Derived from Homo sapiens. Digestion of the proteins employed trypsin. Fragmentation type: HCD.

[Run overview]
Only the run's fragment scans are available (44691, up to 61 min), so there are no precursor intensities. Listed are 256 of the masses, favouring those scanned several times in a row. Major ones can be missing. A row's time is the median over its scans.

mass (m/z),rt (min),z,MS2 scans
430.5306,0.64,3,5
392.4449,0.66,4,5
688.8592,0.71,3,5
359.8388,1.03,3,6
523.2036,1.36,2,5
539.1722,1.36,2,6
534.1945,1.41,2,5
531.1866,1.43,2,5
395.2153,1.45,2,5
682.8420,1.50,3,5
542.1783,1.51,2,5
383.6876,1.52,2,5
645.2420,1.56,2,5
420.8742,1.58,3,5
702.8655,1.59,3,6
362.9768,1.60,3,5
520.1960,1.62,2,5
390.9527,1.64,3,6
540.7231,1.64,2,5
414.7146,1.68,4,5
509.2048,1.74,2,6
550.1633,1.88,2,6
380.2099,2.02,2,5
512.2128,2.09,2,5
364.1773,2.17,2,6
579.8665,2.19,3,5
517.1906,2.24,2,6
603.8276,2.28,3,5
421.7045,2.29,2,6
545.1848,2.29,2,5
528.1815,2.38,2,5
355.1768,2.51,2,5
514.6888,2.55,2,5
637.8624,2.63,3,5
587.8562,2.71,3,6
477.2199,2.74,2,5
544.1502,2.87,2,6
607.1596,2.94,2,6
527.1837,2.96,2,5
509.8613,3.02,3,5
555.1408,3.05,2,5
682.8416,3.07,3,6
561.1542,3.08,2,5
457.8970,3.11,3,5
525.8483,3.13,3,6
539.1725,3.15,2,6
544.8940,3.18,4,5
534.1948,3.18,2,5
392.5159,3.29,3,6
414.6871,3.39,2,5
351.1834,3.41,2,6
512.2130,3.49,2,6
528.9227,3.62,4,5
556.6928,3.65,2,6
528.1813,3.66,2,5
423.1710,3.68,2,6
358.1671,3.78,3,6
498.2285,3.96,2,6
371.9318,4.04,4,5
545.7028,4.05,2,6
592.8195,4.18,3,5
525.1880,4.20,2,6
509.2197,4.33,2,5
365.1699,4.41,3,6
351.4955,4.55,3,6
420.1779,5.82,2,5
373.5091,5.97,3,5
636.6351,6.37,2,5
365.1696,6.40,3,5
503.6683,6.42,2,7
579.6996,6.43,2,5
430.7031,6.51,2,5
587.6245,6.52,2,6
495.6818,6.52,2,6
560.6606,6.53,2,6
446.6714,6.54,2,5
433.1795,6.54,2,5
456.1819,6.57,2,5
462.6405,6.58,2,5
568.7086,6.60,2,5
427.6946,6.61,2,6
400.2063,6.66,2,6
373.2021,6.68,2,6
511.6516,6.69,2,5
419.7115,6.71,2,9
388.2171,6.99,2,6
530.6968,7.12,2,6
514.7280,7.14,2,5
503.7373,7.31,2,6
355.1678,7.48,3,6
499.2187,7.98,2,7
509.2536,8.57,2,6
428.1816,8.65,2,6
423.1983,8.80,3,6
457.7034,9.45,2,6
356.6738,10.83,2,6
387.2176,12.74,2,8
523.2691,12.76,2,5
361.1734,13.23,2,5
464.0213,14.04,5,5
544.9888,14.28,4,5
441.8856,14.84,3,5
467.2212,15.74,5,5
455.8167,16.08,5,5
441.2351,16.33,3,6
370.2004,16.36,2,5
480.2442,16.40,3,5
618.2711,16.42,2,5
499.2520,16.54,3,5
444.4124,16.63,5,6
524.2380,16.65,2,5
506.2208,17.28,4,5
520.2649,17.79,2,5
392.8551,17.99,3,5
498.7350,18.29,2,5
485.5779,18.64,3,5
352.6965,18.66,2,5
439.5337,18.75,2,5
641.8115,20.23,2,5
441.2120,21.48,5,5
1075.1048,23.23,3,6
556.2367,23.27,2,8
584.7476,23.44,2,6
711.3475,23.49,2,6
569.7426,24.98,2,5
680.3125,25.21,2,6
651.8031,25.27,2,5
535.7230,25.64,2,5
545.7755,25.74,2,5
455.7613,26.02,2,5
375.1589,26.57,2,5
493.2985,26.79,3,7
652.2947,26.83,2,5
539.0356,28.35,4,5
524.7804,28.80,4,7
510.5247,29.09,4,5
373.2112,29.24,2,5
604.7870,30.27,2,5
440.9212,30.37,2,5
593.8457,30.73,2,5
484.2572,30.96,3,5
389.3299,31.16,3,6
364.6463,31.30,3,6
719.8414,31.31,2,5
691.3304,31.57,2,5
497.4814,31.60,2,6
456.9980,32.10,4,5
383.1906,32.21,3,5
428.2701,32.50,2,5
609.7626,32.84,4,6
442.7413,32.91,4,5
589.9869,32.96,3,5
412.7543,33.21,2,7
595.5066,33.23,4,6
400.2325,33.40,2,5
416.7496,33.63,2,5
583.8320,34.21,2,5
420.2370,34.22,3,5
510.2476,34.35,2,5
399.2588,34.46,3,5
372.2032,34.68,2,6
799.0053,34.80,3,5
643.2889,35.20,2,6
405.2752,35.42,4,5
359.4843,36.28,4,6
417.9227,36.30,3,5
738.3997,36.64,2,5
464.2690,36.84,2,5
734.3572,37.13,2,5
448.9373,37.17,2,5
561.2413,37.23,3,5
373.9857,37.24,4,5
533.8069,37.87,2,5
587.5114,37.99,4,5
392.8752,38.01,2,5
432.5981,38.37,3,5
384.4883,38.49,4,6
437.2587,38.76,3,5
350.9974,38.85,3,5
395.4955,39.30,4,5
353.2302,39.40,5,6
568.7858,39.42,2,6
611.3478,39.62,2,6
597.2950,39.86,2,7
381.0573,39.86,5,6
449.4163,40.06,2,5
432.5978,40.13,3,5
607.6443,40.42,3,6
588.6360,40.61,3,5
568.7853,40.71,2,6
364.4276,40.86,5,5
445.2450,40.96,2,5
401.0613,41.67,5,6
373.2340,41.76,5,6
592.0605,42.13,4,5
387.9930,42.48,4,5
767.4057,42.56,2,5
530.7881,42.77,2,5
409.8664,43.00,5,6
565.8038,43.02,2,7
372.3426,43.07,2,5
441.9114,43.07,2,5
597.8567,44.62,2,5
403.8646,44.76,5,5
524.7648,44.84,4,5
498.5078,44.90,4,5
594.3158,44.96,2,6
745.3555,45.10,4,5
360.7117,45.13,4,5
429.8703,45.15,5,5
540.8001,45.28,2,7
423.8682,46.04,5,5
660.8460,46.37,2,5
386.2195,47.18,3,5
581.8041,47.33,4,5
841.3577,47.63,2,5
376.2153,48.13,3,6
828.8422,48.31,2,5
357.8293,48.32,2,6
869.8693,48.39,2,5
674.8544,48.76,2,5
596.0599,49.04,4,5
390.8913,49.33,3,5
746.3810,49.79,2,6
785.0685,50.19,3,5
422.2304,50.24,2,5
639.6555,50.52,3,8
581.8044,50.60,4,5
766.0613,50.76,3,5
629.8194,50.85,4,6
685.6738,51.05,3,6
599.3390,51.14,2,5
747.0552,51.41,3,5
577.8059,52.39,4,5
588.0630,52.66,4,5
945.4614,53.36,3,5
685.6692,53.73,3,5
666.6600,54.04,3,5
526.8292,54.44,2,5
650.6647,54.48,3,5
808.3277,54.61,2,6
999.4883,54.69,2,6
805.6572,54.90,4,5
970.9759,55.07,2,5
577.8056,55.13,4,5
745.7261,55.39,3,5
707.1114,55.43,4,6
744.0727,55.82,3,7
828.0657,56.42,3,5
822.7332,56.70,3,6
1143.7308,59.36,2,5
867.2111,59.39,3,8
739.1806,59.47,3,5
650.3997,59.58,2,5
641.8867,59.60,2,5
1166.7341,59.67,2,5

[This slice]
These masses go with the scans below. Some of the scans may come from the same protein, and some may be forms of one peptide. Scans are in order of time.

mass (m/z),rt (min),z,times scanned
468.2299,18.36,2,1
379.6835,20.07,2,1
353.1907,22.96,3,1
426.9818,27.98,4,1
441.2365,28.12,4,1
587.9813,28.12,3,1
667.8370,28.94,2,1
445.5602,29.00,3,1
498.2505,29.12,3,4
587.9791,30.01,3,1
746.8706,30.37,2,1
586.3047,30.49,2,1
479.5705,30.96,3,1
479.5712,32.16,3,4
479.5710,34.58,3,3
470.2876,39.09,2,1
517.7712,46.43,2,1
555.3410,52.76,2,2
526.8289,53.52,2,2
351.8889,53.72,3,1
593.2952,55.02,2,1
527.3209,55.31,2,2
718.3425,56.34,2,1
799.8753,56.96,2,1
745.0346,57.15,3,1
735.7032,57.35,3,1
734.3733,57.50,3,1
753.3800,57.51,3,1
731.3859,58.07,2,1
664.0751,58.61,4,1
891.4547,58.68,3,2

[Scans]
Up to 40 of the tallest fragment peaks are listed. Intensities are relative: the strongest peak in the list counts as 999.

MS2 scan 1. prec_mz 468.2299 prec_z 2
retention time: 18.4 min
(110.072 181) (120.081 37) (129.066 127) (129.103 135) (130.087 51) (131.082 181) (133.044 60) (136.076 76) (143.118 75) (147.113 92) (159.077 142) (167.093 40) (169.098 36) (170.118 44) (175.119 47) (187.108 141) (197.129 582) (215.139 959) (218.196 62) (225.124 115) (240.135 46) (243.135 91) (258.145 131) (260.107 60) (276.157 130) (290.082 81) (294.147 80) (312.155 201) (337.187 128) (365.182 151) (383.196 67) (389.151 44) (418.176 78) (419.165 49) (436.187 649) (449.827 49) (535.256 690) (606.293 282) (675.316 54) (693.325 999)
Best match: EISAVC(cam)EK (almost certain)
Source protein: Stimulator of interferon genes protein (STING1, Q86WV6)
What each peak is: 693.325 = y6, 215.139 = a2, 535.256 = y4, 436.187 = y3, 606.293 = y5, 312.155 = b3-H2O, 131.082 = int SA-CO, 159.077 = int SA, 129.103 = y1-H2O, 258.145 = y2-H2O, 276.157 = y2, 225.124 = b2-H2O, 147.113 = y1, 243.135 = b2, 290.082 = int C(cam)E, 418.176 = y3-H2O, 383.196 = b4-H2O, 260.107 = int VC(cam), 133.044 = imm. C(cam), 675.316 = y6-H2O, 130.087 = y1-NH3, 419.165 = y3-NH3, 389.151 = int VC(cam)E

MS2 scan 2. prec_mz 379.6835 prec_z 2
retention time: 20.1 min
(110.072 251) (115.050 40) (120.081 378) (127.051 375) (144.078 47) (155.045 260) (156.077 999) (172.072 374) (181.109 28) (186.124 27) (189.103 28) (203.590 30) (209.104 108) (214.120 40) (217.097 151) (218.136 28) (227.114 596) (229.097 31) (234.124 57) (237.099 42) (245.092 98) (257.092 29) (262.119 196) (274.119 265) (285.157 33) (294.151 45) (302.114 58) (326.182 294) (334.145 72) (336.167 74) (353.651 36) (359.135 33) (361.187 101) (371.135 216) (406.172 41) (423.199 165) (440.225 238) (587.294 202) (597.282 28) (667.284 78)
Best match: GNFNVAH (almost certain)
Source protein: Stimulator of interferon genes protein (STING1, Q86WV6)
What each peak is: 156.077 = y1, 227.114 = y2, 120.081 = imm. F, 172.072 = b2, 326.182 = y3, 155.045 = b2-NH3, 110.072 = imm. H, 440.225 = y4, 587.294 = y5, 262.119 = int NF, 423.199 = y4-NH3, 209.104 = y2-H2O, 361.187 = int FNV, 302.114 = b3-NH3, 234.124 = int NF-CO, 144.078 = a2, 294.151 = y5^2, 214.120 = int NV, 285.157 = int NVA, 186.124 = int NV-CO

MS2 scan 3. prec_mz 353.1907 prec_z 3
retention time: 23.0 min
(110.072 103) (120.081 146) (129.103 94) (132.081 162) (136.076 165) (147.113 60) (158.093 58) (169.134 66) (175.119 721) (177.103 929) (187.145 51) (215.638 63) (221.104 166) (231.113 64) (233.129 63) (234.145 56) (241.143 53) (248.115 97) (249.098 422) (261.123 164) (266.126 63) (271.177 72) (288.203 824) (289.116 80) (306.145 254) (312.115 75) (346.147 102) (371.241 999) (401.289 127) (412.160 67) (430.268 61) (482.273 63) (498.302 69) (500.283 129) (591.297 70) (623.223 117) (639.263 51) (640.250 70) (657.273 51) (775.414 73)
Best match: QHYNNLLR (almost certain)
Source protein: Stimulator of interferon genes protein (STING1, Q86WV6)
What each peak is: 288.203 = y2, 175.119 = y1, 249.098 = b2-NH3, 136.076 = imm. Y, 401.289 = y3, 110.072 = imm. H, 248.115 = b2-H2O, 775.414 = y6-NH3, 271.177 = y2-NH3, 640.250 = b5-NH3, 498.302 = y4-NH3, 412.160 = b3-NH3, 266.126 = b2, 158.093 = y1-NH3, 639.263 = b5-H2O, 657.273 = b5

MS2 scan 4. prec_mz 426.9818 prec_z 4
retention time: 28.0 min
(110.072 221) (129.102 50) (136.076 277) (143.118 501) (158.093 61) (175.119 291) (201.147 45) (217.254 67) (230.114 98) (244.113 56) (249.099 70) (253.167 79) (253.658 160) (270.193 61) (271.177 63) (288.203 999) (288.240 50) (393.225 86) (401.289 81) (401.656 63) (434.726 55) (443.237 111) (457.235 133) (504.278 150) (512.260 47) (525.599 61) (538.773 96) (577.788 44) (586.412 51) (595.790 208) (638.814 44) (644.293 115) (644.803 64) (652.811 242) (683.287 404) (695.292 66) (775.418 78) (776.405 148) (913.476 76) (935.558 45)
Relative to scan 3, the neutral mass is about 647.35 Da heavier. Recurring here: scan 3's y1, y2 and y3. Shifted by that mass: scan 3's b2 to 913.476 (b7 here).
Best match: IRTYNQHYNNLLR (almost certain)
Source protein: Stimulator of interferon genes protein (STING1, Q86WV6)
What each peak is: 288.203 = y2, 175.119 = y1, 136.076 = imm. Y, 652.811 = b10^2, 110.072 = imm. H, 595.790 = b9^2, 776.405 = b6, 457.235 = b7^2, 644.293 = b10-NH3^2, 538.773 = b8^2, 401.289 = y3, 253.167 = b2-NH3, 775.418 = y6-NH3, 913.476 = b7, 271.177 = y2-NH3, 158.093 = y1-NH3, 270.193 = b2, 201.147 = y3^2, 577.788 = y9-NH3^2

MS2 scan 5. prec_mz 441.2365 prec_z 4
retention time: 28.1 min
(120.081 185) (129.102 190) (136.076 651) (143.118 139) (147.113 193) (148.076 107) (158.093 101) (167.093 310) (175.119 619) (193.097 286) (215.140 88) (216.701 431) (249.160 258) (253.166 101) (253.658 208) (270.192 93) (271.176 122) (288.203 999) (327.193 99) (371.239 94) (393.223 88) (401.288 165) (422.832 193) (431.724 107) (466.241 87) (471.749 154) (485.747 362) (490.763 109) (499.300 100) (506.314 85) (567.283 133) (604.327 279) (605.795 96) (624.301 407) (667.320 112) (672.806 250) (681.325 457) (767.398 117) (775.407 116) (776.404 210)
Against scan 4, this peptide measures about 57.02 Da heavier. The peaks in common include scan 4's b2, b6, y1, y2 and y3. Moved by the same mass, divided by the ion's charge: scan 4's b7^2 to 485.747, b8^2 to 567.283, b9^2 to 624.301, b10^2 to 681.325.
Best match: IRTYNQH(cam)YNNLLR (highly likely)
Source protein: Stimulator of interferon genes protein (STING1, Q86WV6)
What each peak is: 288.203 = y2, 136.076 = imm. Y, 175.119 = y1, 681.325 = b10^2, 624.301 = b9^2, 485.747 = b7^2, 672.806 = b10-NH3^2, 776.404 = b6, 401.288 = y3, 567.283 = b8^2, 271.176 = y2-NH3, 775.407 = y6-NH3, 253.166 = b2-NH3, 158.093 = y1-NH3, 371.239 = b3, 270.192 = b2

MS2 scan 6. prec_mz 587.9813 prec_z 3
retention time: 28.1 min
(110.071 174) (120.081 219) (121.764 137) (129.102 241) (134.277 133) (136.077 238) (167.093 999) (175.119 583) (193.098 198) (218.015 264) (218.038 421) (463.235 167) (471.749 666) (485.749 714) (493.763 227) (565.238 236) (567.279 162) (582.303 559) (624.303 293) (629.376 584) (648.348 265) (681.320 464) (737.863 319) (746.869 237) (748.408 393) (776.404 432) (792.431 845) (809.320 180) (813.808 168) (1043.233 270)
Same neutral mass as scan 5, in a different charge state and at about the same time. Shared peaks include scan 5's b6, b7^2, b8^2, b9^2, b10^2 and y1.
Best match: IRTYNQH(cam)YNNLLR (highly likely)
Source protein: Stimulator of interferon genes protein (STING1, Q86WV6)
What each peak is: 792.431 = y6, 485.749 = b7^2, 629.376 = y5, 175.119 = y1, 582.303 = prec-NH3^3, 681.320 = b10^2, 776.404 = b6, 748.408 = a6, 737.863 = b11^2, 624.303 = b9^2, 648.348 = b5, 136.077 = imm. Y, 746.869 = y11^2, 493.763 = y7^2, 110.071 = imm. H, 567.279 = b8^2

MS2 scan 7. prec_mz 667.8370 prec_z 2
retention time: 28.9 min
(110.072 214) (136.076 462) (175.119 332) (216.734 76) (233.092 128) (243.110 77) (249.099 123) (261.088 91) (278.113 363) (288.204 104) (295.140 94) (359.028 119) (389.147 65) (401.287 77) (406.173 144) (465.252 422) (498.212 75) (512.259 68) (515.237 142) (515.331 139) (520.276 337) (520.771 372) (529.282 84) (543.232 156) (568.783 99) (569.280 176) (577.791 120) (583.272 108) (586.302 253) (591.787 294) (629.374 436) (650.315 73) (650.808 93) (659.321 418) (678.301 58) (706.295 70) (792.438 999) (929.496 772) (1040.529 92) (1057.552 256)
Compared with scan 3, this peptide measures about 277.11 Da heavier. Recurring here: that scan's y1, y2 and y3. Shifted by that mass: scan 3's b2 to 543.232 (b4 here).
Best match: YNQHYNNLLR (almost certain)
Source protein: Stimulator of interferon genes protein (STING1, Q86WV6)
What each peak is: 792.438 = y6, 929.496 = y7, 136.076 = imm. Y, 629.374 = y5, 465.252 = y7^2, 659.321 = prec-NH3^2, 520.771 = y8-NH3^2, 278.113 = b2, 175.119 = y1, 1057.552 = y8, 586.302 = y9^2, 110.072 = imm. H, 543.232 = b4, 406.173 = b3, 515.237 = a4, 515.331 = y4, 577.791 = y9-NH3^2, 288.204 = y2, 1040.529 = y8-NH3, 261.088 = b2-NH3, 529.282 = y8^2, 243.110 = int NQ, 401.287 = y3, 706.295 = b5, 389.147 = b3-NH3, 678.301 = a5

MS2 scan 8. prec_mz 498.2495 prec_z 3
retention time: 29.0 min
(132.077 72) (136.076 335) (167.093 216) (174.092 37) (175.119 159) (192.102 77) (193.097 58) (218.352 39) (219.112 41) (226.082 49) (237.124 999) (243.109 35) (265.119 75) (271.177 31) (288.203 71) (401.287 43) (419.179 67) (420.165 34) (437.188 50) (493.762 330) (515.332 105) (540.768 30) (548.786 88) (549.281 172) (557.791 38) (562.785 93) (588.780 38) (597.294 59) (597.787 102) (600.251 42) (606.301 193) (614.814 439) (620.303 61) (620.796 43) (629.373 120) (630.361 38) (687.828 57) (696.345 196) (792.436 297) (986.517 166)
Relative to scan 7, this peptide measures about 158.07 Da heavier. Shared peaks include scan 7's y1, y2, y3, y4, y5 and y6.
Best match: TYNQH(cam)YNNLLR (highly likely)
Source protein: Stimulator of interferon genes protein (STING1, Q86WV6)
What each peak is: 237.124 = a2, 614.814 = y9^2, 136.076 = imm. Y, 493.762 = y7^2, 792.436 = y6, 696.345 = y10^2, 606.301 = y9-NH3^2, 549.281 = y8-NH3^2, 986.517 = y7, 175.119 = y1, 629.373 = y5, 515.332 = y4, 265.119 = b2, 288.203 = y2, 687.828 = y10-NH3^2, 437.188 = int NQH(cam), 401.287 = y3, 600.251 = int YNQH(cam), 557.791 = y8^2, 243.109 = int NQ, 271.177 = y2-NH3

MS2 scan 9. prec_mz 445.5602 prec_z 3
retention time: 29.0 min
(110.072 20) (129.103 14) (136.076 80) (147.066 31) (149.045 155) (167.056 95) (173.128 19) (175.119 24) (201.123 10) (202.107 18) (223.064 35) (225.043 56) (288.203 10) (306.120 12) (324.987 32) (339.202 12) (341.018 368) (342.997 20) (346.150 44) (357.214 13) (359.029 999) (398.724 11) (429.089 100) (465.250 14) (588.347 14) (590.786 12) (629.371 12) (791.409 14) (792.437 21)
Same neutral mass as scan 7, in a different charge state and at about the same time. The peaks in common include that scan's y1, y2, y5, y6 and y7^2.
Best match: YNQHYNNLLR (highly likely)
Source protein: Stimulator of interferon genes protein (STING1, Q86WV6)
What each peak is: 136.076 = imm. Y, 175.119 = y1, 792.437 = y6, 110.072 = imm. H, 465.250 = y7^2, 629.371 = y5, 288.203 = y2

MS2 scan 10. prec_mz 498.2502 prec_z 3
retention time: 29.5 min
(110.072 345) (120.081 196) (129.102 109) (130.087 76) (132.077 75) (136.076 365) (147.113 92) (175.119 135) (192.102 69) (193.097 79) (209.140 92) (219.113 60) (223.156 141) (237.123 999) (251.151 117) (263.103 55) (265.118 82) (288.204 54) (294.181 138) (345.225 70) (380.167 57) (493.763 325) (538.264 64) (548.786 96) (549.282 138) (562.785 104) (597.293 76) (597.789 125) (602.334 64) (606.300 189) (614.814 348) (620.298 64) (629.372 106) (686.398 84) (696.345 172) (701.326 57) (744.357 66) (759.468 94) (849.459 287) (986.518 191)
The same neutral mass and time as scan 8, whose b2, y2, y5, y7, y7^2, y9^2 and y10^2 recur. So this is probably the same peptide, though this scan can't settle it alone.
Best match: unassigned

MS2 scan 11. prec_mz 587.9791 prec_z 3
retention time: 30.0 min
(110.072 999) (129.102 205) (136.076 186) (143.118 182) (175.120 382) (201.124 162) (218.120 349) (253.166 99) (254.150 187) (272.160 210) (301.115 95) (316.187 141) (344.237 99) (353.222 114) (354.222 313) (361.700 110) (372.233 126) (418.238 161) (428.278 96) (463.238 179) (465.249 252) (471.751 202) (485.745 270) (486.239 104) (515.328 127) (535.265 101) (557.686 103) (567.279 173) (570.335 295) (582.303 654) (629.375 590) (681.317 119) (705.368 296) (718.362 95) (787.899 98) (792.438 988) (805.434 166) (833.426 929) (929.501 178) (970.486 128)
Same neutral mass as scan 5, in a different charge state, but 2 min later. A modification may sit on another residue here, which would move the fragments between the two sites. Shared peaks include scan 5's b7^2, b8^2, b10^2 and y1.
Best match: (cam)-IRTYNQHYNNLLR (about even)
Source protein: Stimulator of interferon genes protein (STING1, Q86WV6), if the peptide is right
What each peak is: 110.072 = imm. H, 792.438 = y6, 833.426 = b6, 582.303 = prec-NH3^3, 629.375 = y5, 175.120 = y1, 705.368 = b5, 485.745 = b7^2, 465.249 = y7^2, 136.076 = imm. Y, 143.118 = a1, 929.501 = y7, 567.279 = b8^2, 805.434 = a6, 970.486 = b7, 515.328 = y4, 681.317 = b10^2, 535.265 = int RTYN, 787.899 = y12-NH3^2, 718.362 = y11^2

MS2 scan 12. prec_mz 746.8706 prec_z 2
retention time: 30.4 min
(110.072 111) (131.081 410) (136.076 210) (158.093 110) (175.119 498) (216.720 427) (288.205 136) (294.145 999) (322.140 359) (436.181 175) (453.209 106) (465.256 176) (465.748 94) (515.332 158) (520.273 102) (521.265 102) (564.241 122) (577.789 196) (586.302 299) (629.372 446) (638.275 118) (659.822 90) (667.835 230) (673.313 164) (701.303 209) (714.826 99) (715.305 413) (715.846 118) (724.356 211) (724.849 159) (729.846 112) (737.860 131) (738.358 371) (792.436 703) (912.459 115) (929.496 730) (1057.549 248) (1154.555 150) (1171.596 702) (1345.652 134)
The same neutral mass as scan 8, at another charge. A modification may sit on another residue here, which would move the fragments between the two sites. The peaks in common include scan 8's y1, y2, y4, y5 and y6.
Best match: (cam)-TYNQHYNNLLR (highly likely)
Source protein: Stimulator of interferon genes protein (STING1, Q86WV6)
What each peak is: 294.145 = a2, 929.496 = y7, 792.436 = y6, 1171.596 = y9, 175.119 = y1, 629.372 = y5, 131.081 = a1, 738.358 = prec-NH3^2, 322.140 = b2, 586.302 = y9^2, 1057.549 = y8, 667.835 = y10^2, 136.076 = imm. Y, 701.303 = b5, 577.789 = y9-NH3^2, 465.256 = y7^2, 436.181 = b3, 515.332 = y4, 1154.555 = y9-NH3, 288.205 = y2, 737.860 = prec-H2O^2, 564.241 = b4, 912.459 = y7-NH3, 110.072 = imm. H, 158.093 = y1-NH3, 659.822 = b10^2

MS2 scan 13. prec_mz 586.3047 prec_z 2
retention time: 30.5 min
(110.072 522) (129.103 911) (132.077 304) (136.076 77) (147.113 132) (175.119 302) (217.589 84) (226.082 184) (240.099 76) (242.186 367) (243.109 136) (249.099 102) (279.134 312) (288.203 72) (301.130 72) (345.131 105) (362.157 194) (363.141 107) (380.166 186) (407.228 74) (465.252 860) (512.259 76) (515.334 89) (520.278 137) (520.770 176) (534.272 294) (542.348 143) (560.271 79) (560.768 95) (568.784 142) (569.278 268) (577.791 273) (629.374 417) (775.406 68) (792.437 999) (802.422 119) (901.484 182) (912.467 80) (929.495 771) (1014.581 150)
Relative to scan 3, this peptide measures about 114.04 Da heavier. Recurring here: that scan's y1 and y2. Moved by the same mass: scan 3's b2 to 380.166 (b3 here), y3 to 515.334 (y4 here).
Best match: NQHYNNLLR (almost certain)
Source protein: Stimulator of interferon genes protein (STING1, Q86WV6)
What each peak is: 792.437 = y6, 465.252 = y7^2, 929.495 = y7, 110.072 = imm. H, 629.374 = y5, 175.119 = y1, 577.791 = prec-NH3^2, 362.157 = b3-H2O, 380.166 = b3, 226.082 = b2-NH3, 520.770 = y8-NH3^2, 243.109 = b2, 363.141 = b3-NH3, 515.334 = y4, 912.467 = y7-NH3, 136.076 = imm. Y, 288.203 = y2, 301.130 = int HY, 775.406 = y6-NH3

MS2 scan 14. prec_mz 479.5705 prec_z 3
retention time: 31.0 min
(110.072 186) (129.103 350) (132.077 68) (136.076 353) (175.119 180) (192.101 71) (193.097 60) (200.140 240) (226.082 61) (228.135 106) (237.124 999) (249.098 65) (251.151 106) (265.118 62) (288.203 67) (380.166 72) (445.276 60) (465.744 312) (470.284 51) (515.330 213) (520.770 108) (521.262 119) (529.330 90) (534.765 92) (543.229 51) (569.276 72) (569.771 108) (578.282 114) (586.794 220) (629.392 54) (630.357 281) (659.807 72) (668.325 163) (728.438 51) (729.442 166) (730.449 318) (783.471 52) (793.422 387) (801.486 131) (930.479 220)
Relative to scan 12, this peptide measures about 56.04 Da lighter. The peaks in common include scan 12's y1, y2 and y4.
Best match: TYNQHYN(deam)NLLR (almost certain)
Source protein: Stimulator of interferon genes protein (STING1, Q86WV6)
What each peak is: 237.124 = a2, 793.422 = y6, 136.076 = imm. Y, 465.744 = y7^2, 630.357 = y5, 200.140 = int NL-CO, 930.479 = y7, 586.794 = y9^2, 515.330 = y4, 110.072 = imm. H, 175.119 = y1, 668.325 = y10^2, 521.262 = y8-NH3^2, 578.282 = y9-NH3^2, 228.135 = int NL, 380.166 = int NQH, 659.807 = y10-NH3^2, 288.203 = y2, 265.118 = b2, 543.229 = int YNQH

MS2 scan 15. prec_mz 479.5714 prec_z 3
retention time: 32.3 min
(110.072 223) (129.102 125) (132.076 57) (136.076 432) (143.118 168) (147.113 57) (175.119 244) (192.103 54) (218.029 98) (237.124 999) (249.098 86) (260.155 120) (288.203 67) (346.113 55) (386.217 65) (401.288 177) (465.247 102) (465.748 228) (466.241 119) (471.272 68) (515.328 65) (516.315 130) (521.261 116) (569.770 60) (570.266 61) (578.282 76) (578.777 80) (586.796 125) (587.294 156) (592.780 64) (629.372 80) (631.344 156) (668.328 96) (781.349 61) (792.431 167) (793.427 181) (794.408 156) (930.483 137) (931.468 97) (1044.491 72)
Same precursor as scan 14. A modification may sit on another residue here, which would move the fragments between the two sites. The peaks in common include that scan's y1, y2, y6, y7, y7^2, y9^2 and y10^2.
Best match: TYNQHYNN(deam)LLR (more likely than not); alternatively TYNQHYN(deam)NLLR (less likely); alternatively TYN(deam)QHYNNLLR (less likely)
Source protein: Stimulator of interferon genes protein (STING1, Q86WV6)
What each peak is, taking the likeliest candidate: 237.124 = a2, 136.076 = imm. Y, 175.119 = y1, 465.748 = y7^2, 110.072 = imm. H, 793.427 = y6, 401.288 = y3, 587.294 = y9^2 iso1, 930.483 = y7, 516.315 = y4, 586.796 = y9^2, 521.261 = y8-NH3^2, 668.328 = y10^2, 578.282 = y9-NH3^2, 288.203 = y2

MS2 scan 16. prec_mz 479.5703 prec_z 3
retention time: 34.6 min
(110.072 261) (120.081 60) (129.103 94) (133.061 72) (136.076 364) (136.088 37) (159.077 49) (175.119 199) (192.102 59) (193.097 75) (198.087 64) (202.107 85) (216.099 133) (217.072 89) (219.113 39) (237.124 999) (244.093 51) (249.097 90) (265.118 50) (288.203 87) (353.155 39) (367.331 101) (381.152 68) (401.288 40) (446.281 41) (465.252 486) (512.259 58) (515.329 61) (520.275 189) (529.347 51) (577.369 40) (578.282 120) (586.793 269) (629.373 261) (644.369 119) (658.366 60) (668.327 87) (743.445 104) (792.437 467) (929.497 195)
Same precursor as scan 14, but 4 min later. A modification may sit on another residue here, which would move the fragments between the two sites. The peaks in common include that scan's b2, y1, y2, y4, y9^2 and y10^2.
Best match: TYN(deam)QHYNNLLR (more likely than not); alternatively TYNQ(deam)HYNNLLR (less likely)
Source protein: Stimulator of interferon genes protein (STING1, Q86WV6)
What each peak is, taking the likeliest candidate: 237.124 = a2, 465.252 = y7^2, 792.437 = y6, 136.076 = imm. Y, 586.793 = y9^2, 629.373 = y5, 110.072 = imm. H, 175.119 = y1, 929.497 = y7, 216.099 = int N(deam)Q-CO, 578.282 = y9-NH3^2, 288.203 = y2, 668.327 = y10^2, 381.152 = int N(deam)QH, 515.329 = y4, 244.093 = int N(deam)Q, 265.118 = b2, 401.288 = y3

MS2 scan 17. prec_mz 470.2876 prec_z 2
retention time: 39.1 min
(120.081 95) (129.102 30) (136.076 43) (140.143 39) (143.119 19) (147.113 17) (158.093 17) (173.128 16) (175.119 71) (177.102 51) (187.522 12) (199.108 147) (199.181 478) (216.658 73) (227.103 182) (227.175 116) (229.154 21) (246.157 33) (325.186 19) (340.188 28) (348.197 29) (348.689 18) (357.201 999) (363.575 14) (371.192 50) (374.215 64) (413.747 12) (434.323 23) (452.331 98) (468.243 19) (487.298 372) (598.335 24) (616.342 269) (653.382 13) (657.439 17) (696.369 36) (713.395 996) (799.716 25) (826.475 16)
Best match: ILPELQAR (almost certain)
Source protein: Stimulator of interferon genes protein (STING1, Q86WV6)
What each peak is: 357.201 = y6^2, 713.395 = y6, 199.181 = a2, 487.298 = y4, 616.342 = y5, 227.103 = int PE, 199.108 = int PE-CO, 227.175 = b2, 175.119 = y1, 374.215 = y3, 371.192 = int ELQ, 696.369 = y6-NH3, 246.157 = y2, 348.197 = y6-H2O^2, 340.188 = int LPE, 598.335 = y5-H2O, 468.243 = int PELQ, 348.689 = y6-NH3^2, 158.093 = y1-NH3, 826.475 = y7, 413.747 = y7^2

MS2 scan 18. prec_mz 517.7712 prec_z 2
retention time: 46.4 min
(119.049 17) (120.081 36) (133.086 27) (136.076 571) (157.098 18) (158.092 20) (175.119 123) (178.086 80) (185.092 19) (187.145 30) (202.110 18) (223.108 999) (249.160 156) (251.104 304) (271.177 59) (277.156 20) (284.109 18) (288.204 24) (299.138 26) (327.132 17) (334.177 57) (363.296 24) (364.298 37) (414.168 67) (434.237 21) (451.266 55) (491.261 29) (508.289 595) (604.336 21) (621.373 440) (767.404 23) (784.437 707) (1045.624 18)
Best match: SYYIGYLR (almost certain)
Source protein: Stimulator of interferon genes protein (STING1, Q86WV6)
What each peak is: 223.108 = a2, 784.437 = y6, 508.289 = y4, 136.076 = imm. Y, 621.373 = y5, 251.104 = b2, 249.160 = int YI-CO, 175.119 = y1, 414.168 = b3, 271.177 = y2-NH3, 334.177 = int YIG, 451.266 = y3, 491.261 = y4-NH3, 288.204 = y2, 767.404 = y6-NH3, 434.237 = y3-NH3, 277.156 = int YI, 158.092 = y1-NH3

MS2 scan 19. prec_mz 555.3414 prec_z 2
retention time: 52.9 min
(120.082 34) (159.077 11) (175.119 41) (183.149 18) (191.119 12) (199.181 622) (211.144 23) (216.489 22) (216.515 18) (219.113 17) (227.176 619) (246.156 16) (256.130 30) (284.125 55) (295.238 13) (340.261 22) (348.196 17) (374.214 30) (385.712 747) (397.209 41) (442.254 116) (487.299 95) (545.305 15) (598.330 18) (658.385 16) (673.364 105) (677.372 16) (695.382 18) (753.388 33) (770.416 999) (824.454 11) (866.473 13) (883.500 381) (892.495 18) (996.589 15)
Relative to scan 17, this peptide measures about 170.11 Da heavier. The peaks in common include scan 17's b2, y1, y2, y3 and y4. Moved by the same mass, divided by the ion's charge: scan 17's y6 to 883.500 (y7 here), y6^2 to 442.254 (y7^2 here), y7 to 996.589 (y8 here).
Best match: LILPE(cam)LQAR (highly likely)
Source protein: Stimulator of interferon genes protein (STING1, Q86WV6)
What each peak is: 770.416 = y6, 385.712 = y6^2, 199.181 = a2, 227.176 = b2, 883.500 = y7, 442.254 = y7^2, 673.364 = y5, 487.299 = y4, 284.125 = int PE(cam), 175.119 = y1, 397.209 = int LPE(cam), 753.388 = y6-NH3, 256.130 = int PE(cam)-CO, 374.214 = y3, 211.144 = int LP, 340.261 = b3, 183.149 = int LP-CO, 246.156 = y2, 996.589 = y8, 866.473 = y7-NH3

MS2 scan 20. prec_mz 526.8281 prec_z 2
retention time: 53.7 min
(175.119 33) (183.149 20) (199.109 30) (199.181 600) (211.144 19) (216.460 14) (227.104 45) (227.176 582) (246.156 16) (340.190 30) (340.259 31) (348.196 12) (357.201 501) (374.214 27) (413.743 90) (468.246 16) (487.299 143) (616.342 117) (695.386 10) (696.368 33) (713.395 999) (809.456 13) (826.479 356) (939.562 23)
Against scan 19, the neutral mass is about 57.03 Da lighter. Shared peaks include that scan's b2, b3, y1, y2, y3 and y4. Shifted by that mass, divided by the ion's charge: that scan's y5 to 616.342, y6 to 713.395, y6^2 to 357.201, y7 to 826.479, y7^2 to 413.743.
Best match: LILPELQAR (almost certain)
Source protein: Stimulator of interferon genes protein (STING1, Q86WV6)
What each peak is: 713.395 = y6, 199.181 = a2, 227.176 = b2, 357.201 = y6^2, 826.479 = y7, 487.299 = y4, 616.342 = y5, 413.743 = y7^2, 227.104 = int PE, 175.119 = y1, 696.368 = y6-NH3, 340.259 = b3, 199.109 = int PE-CO, 374.214 = y3, 939.562 = y8, 183.149 = int LP-CO, 211.144 = int LP, 246.156 = y2, 468.246 = int PELQ, 809.456 = y7-NH3, 348.196 = y6-H2O^2, 695.386 = y6-H2O

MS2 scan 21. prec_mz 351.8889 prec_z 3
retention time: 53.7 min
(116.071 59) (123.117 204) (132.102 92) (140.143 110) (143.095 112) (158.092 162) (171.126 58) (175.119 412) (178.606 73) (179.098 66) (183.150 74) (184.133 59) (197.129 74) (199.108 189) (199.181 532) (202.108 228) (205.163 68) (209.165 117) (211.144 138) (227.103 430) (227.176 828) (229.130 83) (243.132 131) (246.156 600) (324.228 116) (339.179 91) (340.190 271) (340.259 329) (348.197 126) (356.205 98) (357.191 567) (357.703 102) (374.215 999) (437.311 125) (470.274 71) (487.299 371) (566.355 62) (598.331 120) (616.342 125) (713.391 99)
Best match: LILPELQAR as its M+1 isotope (almost certain)
Source protein: Stimulator of interferon genes protein (STING1, Q86WV6)
What each peak is: 374.215 = y3, 227.176 = b2, 246.156 = y2, 357.191 = y3-NH3, 199.181 = a2, 227.103 = int PE, 175.119 = y1, 487.299 = y4, 340.259 = b3, 340.190 = int LPE, 199.108 = int PE-CO, 158.092 = y1-NH3, 211.144 = int LP, 243.132 = int EL, 348.197 = y6-H2O^2, 616.342 = y5, 437.311 = b4, 598.331 = y5-H2O, 209.165 = b2-H2O, 324.228 = int ILP, 713.391 = y6, 356.205 = y3-H2O, 229.130 = y2-NH3, 183.150 = int LP-CO, 470.274 = y4-NH3, 179.098 = y3-NH3^2, 566.355 = b5

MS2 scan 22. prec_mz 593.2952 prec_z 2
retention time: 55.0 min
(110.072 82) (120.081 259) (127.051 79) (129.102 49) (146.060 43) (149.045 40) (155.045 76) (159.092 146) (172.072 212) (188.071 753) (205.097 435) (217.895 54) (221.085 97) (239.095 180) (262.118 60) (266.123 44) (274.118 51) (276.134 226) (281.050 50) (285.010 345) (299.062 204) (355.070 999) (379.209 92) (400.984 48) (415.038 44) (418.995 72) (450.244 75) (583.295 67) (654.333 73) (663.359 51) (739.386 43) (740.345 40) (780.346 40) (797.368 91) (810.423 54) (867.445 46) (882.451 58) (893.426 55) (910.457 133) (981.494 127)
Compared with scan 2, the neutral mass is about 427.22 Da heavier. Recurring here: scan 2's b2. Moved by the same mass: scan 2's y1 to 583.295 (y5 here), y2 to 654.333 (y6 here), y4 to 867.445 (y8 here).
Best match: GNFNVAHGLAW (almost certain)
Source protein: Stimulator of interferon genes protein (STING1, Q86WV6)
What each peak is: 205.097 = y1, 120.081 = imm. F, 276.134 = y2, 172.072 = b2, 159.092 = imm. W, 910.457 = b9, 981.494 = b10, 379.209 = int AHGL, 797.368 = b8, 110.072 = imm. H, 155.045 = b2-NH3, 654.333 = y6, 583.295 = y5, 882.451 = a9, 893.426 = b9-NH3, 867.445 = y8, 266.123 = int AHG, 740.345 = b7, 780.346 = b8-NH3

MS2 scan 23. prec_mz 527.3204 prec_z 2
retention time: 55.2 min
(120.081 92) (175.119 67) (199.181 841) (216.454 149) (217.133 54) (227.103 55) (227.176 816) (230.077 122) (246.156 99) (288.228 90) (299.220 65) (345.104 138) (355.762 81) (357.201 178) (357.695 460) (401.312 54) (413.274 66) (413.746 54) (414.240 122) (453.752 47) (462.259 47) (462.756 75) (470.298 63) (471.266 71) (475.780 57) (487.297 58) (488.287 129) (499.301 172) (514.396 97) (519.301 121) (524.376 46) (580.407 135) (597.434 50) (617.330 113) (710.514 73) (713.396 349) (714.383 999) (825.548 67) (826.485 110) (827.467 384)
Relative to scan 20, the neutral mass is about 0.98 Da heavier. Recurring here: that scan's b2, y1 and y2. Shifted by that mass, divided by the ion's charge: scan 20's y4 to 488.287, y5 to 617.330, y6 to 714.383, y6^2 to 357.695, y7 to 827.467.
Best match: LILPELQ(deam)AR (highly likely)
Source protein: Stimulator of interferon genes protein (STING1, Q86WV6)
What each peak is: 714.383 = y6, 199.181 = a2, 227.176 = b2, 357.695 = y6^2, 827.467 = y7, 488.287 = y4, 414.240 = y7^2, 617.330 = y5, 246.156 = y2, 471.266 = y4-NH3, 175.119 = y1, 227.103 = int PE, 462.259 = y8-NH3^2

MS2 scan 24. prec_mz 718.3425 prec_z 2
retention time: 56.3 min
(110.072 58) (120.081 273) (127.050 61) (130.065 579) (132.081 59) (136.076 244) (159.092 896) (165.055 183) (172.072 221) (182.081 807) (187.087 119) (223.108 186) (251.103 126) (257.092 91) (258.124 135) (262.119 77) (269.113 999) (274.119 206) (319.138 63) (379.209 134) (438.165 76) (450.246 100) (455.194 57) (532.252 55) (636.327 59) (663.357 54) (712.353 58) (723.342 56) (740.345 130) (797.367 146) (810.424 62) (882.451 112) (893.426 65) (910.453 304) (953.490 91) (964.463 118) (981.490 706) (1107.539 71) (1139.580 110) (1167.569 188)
Compared with scan 22, this peptide measures about 250.09 Da heavier. Recurring here: that scan's b2, b7, b8, b9 and b10. Moved by the same mass: scan 22's y1 to 455.194 (y3 here).
Best match: GNFNVAHGLAWSY (almost certain)
Source protein: Stimulator of interferon genes protein (STING1, Q86WV6)
What each peak is: 269.113 = y2, 159.092 = imm. W, 182.081 = y1, 981.490 = b10, 910.453 = b9, 120.081 = imm. F, 136.076 = imm. Y, 172.072 = b2, 274.119 = int WS, 1167.569 = b11, 797.367 = b8, 258.124 = int AW, 379.209 = int AHGL, 740.345 = b7, 251.103 = y2-H2O, 964.463 = b10-NH3, 1139.580 = a11, 953.490 = a10, 262.119 = int NF, 893.426 = b9-NH3, 319.138 = b3, 712.353 = a7, 110.072 = imm. H, 455.194 = y3, 532.252 = b5

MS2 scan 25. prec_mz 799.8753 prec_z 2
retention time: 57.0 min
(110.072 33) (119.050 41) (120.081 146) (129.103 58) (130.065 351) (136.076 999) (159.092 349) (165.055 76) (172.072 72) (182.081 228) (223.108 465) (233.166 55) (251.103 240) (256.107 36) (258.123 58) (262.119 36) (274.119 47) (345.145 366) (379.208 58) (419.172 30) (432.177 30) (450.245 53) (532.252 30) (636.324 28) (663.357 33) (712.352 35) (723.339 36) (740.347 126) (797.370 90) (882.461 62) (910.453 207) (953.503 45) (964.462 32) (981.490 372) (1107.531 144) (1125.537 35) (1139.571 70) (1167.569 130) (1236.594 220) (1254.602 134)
Compared with scan 24, the neutral mass is about 163.07 Da heavier. Recurring here: scan 24's b2, b5, b7, b8, b9, b10, b11 and y1. Shifted by that mass: that scan's y2 to 432.177 (y3 here).
Best match: GNFNVAHGLAWSYY (almost certain)
Source protein: Stimulator of interferon genes protein (STING1, Q86WV6)
What each peak is: 136.076 = imm. Y, 223.108 = int SY-CO, 981.490 = b10, 345.145 = y2, 159.092 = imm. W, 251.103 = int SY, 182.081 = y1, 1236.594 = b12-H2O, 910.453 = b9, 120.081 = imm. F, 1254.602 = b12, 1167.569 = b11, 740.347 = b7, 797.370 = b8, 172.072 = b2, 1139.571 = a11, 882.461 = a9, 258.123 = int AW, 379.208 = int AHGL, 274.119 = int WS, 262.119 = int NF, 256.107 = int WS-H2O, 712.352 = a7, 110.072 = imm. H, 964.462 = b10-NH3, 532.252 = b5, 432.177 = y3

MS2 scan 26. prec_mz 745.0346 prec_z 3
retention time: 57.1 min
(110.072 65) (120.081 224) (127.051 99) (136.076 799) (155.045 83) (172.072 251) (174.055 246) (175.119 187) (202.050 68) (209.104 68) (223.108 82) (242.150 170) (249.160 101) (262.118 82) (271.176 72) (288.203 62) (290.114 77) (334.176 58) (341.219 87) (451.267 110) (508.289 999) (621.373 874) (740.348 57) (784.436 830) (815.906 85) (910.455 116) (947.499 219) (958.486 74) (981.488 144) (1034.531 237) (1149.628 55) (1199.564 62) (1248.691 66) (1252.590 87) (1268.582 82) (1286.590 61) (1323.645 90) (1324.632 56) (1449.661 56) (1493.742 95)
Compared with scan 25, this peptide measures about 634.35 Da heavier. Recurring here: that scan's b2, b7, b9 and b10.
Best match: GNFNVAHGLAW(diox)SYYIGYLR (highly likely)
Source protein: Stimulator of interferon genes protein (STING1, Q86WV6)
What each peak is: 508.289 = y4, 621.373 = y5, 784.436 = y6, 136.076 = imm. Y, 172.072 = b2, 1034.531 = y8, 120.081 = imm. F, 947.499 = y7, 175.119 = y1, 242.150 = int GLA, 981.488 = b10, 910.455 = b9, 451.267 = y3, 1493.742 = y12, 1323.645 = y10, 1252.590 = y9, 815.906 = y13^2, 155.045 = b2-NH3, 1268.582 = b12-H2O, 262.118 = int NF, 290.114 = int AW(diox), 271.176 = y2-NH3, 209.104 = int AH, 110.072 = imm. H, 288.203 = y2, 1199.564 = b11, 1286.590 = b12, 334.176 = int YIG, 740.348 = b7, 1449.661 = b13

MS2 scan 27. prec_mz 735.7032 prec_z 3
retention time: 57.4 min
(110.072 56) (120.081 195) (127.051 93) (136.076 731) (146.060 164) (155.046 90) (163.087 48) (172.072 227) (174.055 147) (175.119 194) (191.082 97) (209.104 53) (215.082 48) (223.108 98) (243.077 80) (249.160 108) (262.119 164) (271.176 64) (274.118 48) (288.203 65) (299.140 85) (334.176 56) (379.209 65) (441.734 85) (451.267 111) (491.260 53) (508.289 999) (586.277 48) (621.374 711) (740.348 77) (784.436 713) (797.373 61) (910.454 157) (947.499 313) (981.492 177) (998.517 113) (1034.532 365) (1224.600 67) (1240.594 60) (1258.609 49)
Compared with scan 26, the neutral mass is about 27.99 Da lighter. The peaks in common include scan 26's y1, y2, y3, y4, y5, y6, y7 and y8. Moved by the same mass: that scan's b12 to 1258.609, y9 to 1224.600.
Best match: GNFNVAHGLAW(kyn)SYYIGYLR (highly likely)
Source protein: Stimulator of interferon genes protein (STING1, Q86WV6)
What each peak is: 508.289 = y4, 136.076 = imm. Y, 784.436 = y6, 621.374 = y5, 1034.532 = y8, 947.499 = y7, 172.072 = b2, 120.081 = imm. F, 175.119 = y1, 981.492 = b10, 262.119 = int NF, 910.454 = b9, 451.267 = y3, 155.046 = b2-NH3, 740.348 = b7, 1224.600 = y9, 379.209 = int AHGL, 288.203 = y2, 271.176 = y2-NH3, 797.373 = b8, 1240.594 = b12-H2O, 334.176 = int YIG, 110.072 = imm. H, 209.104 = int AH, 491.260 = y4-NH3, 1258.609 = b12

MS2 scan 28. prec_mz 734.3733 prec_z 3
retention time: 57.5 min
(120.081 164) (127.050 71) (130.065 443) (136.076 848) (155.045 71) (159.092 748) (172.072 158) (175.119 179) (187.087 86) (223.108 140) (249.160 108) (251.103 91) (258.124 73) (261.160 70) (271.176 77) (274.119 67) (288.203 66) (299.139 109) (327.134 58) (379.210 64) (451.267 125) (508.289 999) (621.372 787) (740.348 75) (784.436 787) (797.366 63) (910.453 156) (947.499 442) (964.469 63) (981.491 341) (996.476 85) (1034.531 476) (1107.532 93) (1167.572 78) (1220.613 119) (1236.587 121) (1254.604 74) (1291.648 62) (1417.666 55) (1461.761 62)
Relative to scan 27, the neutral mass is about 3.99 Da lighter. The peaks in common include that scan's y1, y2, y3, y4, y5, y6, y7 and y8. Moved by the same mass: that scan's b12 to 1254.604, y9 to 1220.613.
Best match: GNFNVAHGLAWSYYIGYLR (almost certain)
Source protein: Stimulator of interferon genes protein (STING1, Q86WV6)
What each peak is: 508.289 = y4, 136.076 = imm. Y, 621.372 = y5, 784.436 = y6, 159.092 = imm. W, 1034.531 = y8, 947.499 = y7, 981.491 = b10, 175.119 = y1, 120.081 = imm. F, 172.072 = b2, 910.453 = b9, 223.108 = int SY-CO, 451.267 = y3, 1236.587 = b12-H2O, 1220.613 = y9, 299.139 = int YY-CO, 251.103 = int SY, 1167.572 = b11, 271.176 = y2-NH3, 740.348 = b7, 1254.604 = b12, 258.124 = int AW, 155.045 = b2-NH3, 274.119 = int WS, 288.203 = y2, 379.210 = int AHGL, 964.469 = b10-NH3, 797.366 = b8, 1291.648 = y10, 1461.761 = y12, 327.134 = int YY, 1417.666 = b13

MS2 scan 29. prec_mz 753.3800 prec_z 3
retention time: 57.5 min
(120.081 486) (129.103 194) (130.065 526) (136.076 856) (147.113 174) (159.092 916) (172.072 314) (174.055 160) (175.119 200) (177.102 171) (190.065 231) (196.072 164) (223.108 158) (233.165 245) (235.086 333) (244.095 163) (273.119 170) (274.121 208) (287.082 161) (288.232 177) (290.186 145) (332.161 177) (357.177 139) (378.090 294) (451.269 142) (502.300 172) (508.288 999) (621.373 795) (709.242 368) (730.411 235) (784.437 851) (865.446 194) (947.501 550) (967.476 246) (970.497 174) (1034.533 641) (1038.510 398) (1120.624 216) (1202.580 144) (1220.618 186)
Against scan 28, this peptide measures about 57.02 Da heavier. Recurring here: scan 28's y1, y3, y4, y5, y6, y7, y8 and y9. Moved by the same mass: scan 28's b9 to 967.476, b10 to 1038.510.
Best match: GNFNVAH(cam)GLAWSYYIGYLR (more likely than not)
Source protein: Stimulator of interferon genes protein (STING1, Q86WV6), if the peptide is right
What each peak is: 508.288 = y4, 159.092 = imm. W, 136.076 = imm. Y, 784.437 = y6, 621.373 = y5, 1034.533 = y8, 947.501 = y7, 120.081 = imm. F, 1038.510 = b10, 172.072 = b2, 967.476 = b9, 274.121 = int WS, 175.119 = y1, 1220.618 = y9, 970.497 = y16^2, 451.269 = y3

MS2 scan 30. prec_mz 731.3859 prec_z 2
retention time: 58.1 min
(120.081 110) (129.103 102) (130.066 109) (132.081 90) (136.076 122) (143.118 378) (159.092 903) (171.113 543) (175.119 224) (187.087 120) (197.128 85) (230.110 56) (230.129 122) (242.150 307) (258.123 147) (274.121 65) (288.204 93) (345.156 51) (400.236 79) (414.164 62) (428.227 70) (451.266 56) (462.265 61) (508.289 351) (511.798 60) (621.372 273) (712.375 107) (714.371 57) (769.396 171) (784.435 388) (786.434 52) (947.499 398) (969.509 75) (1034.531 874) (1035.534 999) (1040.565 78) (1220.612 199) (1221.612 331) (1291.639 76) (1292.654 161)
Compared with scan 18, the neutral mass is about 427.23 Da heavier. The peaks in common include that scan's y1, y2, y3, y4, y5 and y6.
Best match: GLAWSYYIGYLR (almost certain)
Source protein: Stimulator of interferon genes protein (STING1, Q86WV6)
What each peak is: 1035.534 = y8 iso1, 159.092 = imm. W, 1034.531 = y8, 171.113 = b2, 947.499 = y7, 784.435 = y6, 143.118 = a2, 508.289 = y4, 242.150 = b3, 621.372 = y5, 175.119 = y1, 1220.612 = y9, 258.123 = int AW, 230.129 = int AW-CO, 136.076 = imm. Y, 288.204 = y2, 400.236 = a4, 1291.639 = y10, 428.227 = b4, 274.121 = int WS, 414.164 = int SYY, 451.266 = y3, 345.156 = int AWS

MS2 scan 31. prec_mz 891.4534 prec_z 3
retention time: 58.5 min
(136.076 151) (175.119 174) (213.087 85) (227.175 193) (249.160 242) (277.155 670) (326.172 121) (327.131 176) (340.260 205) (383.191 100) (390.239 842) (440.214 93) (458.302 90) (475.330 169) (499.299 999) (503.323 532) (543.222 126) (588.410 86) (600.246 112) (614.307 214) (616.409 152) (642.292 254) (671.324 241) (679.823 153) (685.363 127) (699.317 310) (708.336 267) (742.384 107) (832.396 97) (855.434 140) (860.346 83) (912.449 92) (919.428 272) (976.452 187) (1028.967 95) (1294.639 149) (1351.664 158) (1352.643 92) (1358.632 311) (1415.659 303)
Best match: LYILLPLDC(cam)GVPD(cam)NLSM(ox)ADPNIR (less likely); alternatively LYILLPLD(cam)C(cam)GVPDNLSM(ox)ADPNIR (less likely)
Source protein: Stimulator of interferon genes protein (STING1, Q86WV6), if the peptide is right
What each peak is, taking the likeliest candidate: 499.299 = y4, 390.239 = b3, 277.155 = b2, 503.323 = b4, 1415.659 = y12, 919.428 = y8, 708.336 = y12^2, 642.292 = int PLDC(cam)GV, 249.160 = a2, 340.260 = int ILL, 227.175 = int IL, 327.131 = int DPN, 175.119 = y1, 475.330 = a4, 1351.664 = y12-CH4SO, 616.409 = b5, 136.076 = imm. Y, 855.434 = y8-CH4SO, 685.363 = y6, 543.222 = int PLDC(cam)G, 326.172 = int PLD, 832.396 = y7, 1028.967 = y18^2, 440.214 = int DPNI, 588.410 = a5, 213.087 = int DP

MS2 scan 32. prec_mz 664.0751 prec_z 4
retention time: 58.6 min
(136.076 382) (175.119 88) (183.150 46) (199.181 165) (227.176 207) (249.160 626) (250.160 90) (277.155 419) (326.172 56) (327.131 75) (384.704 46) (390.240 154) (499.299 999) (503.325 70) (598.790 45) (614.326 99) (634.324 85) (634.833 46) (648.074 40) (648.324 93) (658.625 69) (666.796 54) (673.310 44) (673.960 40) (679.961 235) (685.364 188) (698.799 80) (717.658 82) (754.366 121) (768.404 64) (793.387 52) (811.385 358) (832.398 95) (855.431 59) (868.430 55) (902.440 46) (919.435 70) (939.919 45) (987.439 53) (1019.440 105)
Best match: LYILLPLDC(cam)GVPDNLSM(ox)ADPNIR with a calcium ion in place of two protons (+37.947 Da); the site is not settled (about even)
Source protein: Stimulator of interferon genes protein (STING1, Q86WV6), if the peptide is right
What each peak is: 499.299 = y4, 249.160 = a2, 277.155 = b2, 136.076 = imm. Y, 227.176 = int IL, 685.364 = y6, 199.181 = int IL-CO, 390.240 = b3, 1019.440 = y18^2, 614.326 = y5, 832.398 = y7, 648.324 = prec-CH4SO^4 iso1, 175.119 = y1, 327.131 = int PDN, 919.435 = y8, 503.325 = b4, 768.404 = y7-CH4SO, 855.431 = y8-CH4SO, 987.439 = y18-CH4SO^2, 648.074 = prec-CH4SO^4

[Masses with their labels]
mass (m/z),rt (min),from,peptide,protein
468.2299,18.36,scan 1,EISAVC(cam)EK,STING1
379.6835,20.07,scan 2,GNFNVAH,STING1
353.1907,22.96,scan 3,QHYNNLLR,STING1
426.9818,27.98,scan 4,IRTYNQHYNNLLR,STING1
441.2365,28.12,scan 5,IRTYNQH(cam)YNNLLR,STING1
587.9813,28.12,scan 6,IRTYNQH(cam)YNNLLR,STING1
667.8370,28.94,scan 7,YNQHYNNLLR,STING1
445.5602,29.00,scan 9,YNQHYNNLLR,STING1
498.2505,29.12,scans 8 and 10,TYNQH(cam)YNNLLR,STING1
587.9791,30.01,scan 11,(cam)-IRTYNQHYNNLLR (uncertain),"STING1, if the peptide is right"
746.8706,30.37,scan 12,(cam)-TYNQHYNNLLR,STING1
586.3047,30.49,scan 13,NQHYNNLLR,STING1
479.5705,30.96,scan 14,TYNQHYN(deam)NLLR,STING1
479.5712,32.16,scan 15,TYNQHYNN(deam)LLR (site uncertain),STING1
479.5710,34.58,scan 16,TYN(deam)QHYNNLLR (site uncertain),STING1
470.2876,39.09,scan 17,ILPELQAR,STING1
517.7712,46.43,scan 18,SYYIGYLR,STING1
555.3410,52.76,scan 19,LILPE(cam)LQAR,STING1
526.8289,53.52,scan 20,LILPELQAR,STING1
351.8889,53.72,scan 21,LILPELQAR as its M+1 isotope,STING1
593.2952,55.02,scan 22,GNFNVAHGLAW,STING1
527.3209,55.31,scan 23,LILPELQ(deam)AR,STING1
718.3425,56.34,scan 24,GNFNVAHGLAWSY,STING1
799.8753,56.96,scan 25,GNFNVAHGLAWSYY,STING1
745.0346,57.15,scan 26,GNFNVAHGLAW(diox)SYYIGYLR,STING1
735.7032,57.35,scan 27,GNFNVAHGLAW(kyn)SYYIGYLR,STING1
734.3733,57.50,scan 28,GNFNVAHGLAWSYYIGYLR,STING1
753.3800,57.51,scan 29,GNFNVAH(cam)GLAWSYYIGYLR (uncertain),"STING1, if the peptide is right"
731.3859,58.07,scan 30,GLAWSYYIGYLR,STING1
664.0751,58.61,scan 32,"LYILLPLDC(cam)GVPDNLSM(ox)ADPNIR and a calcium ion in place of two protons (+37.947 Da), position not fixed by the fragments (only a guess)","STING1, if the peptide is right"
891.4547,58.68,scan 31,LYILLPLDC(cam)GVPD(cam)NLSM(ox)ADPNIR (only a guess),"STING1, if the peptide is right"

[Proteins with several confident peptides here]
- Scans 1, 2, 3, 4, 5, 6, 7, 8, 9, 12, 13, 14, 15, 16, 17, 18, 19, 20, 21, 22, 23, 24, 25, 26, 27, 28 and 30: 15 peptides of Stimulator of interferon genes protein (STING1, Q86WV6). These scans cover residues 143-191 of its 379 residues. Scans 11, 29, 31 and 32 may belong here too.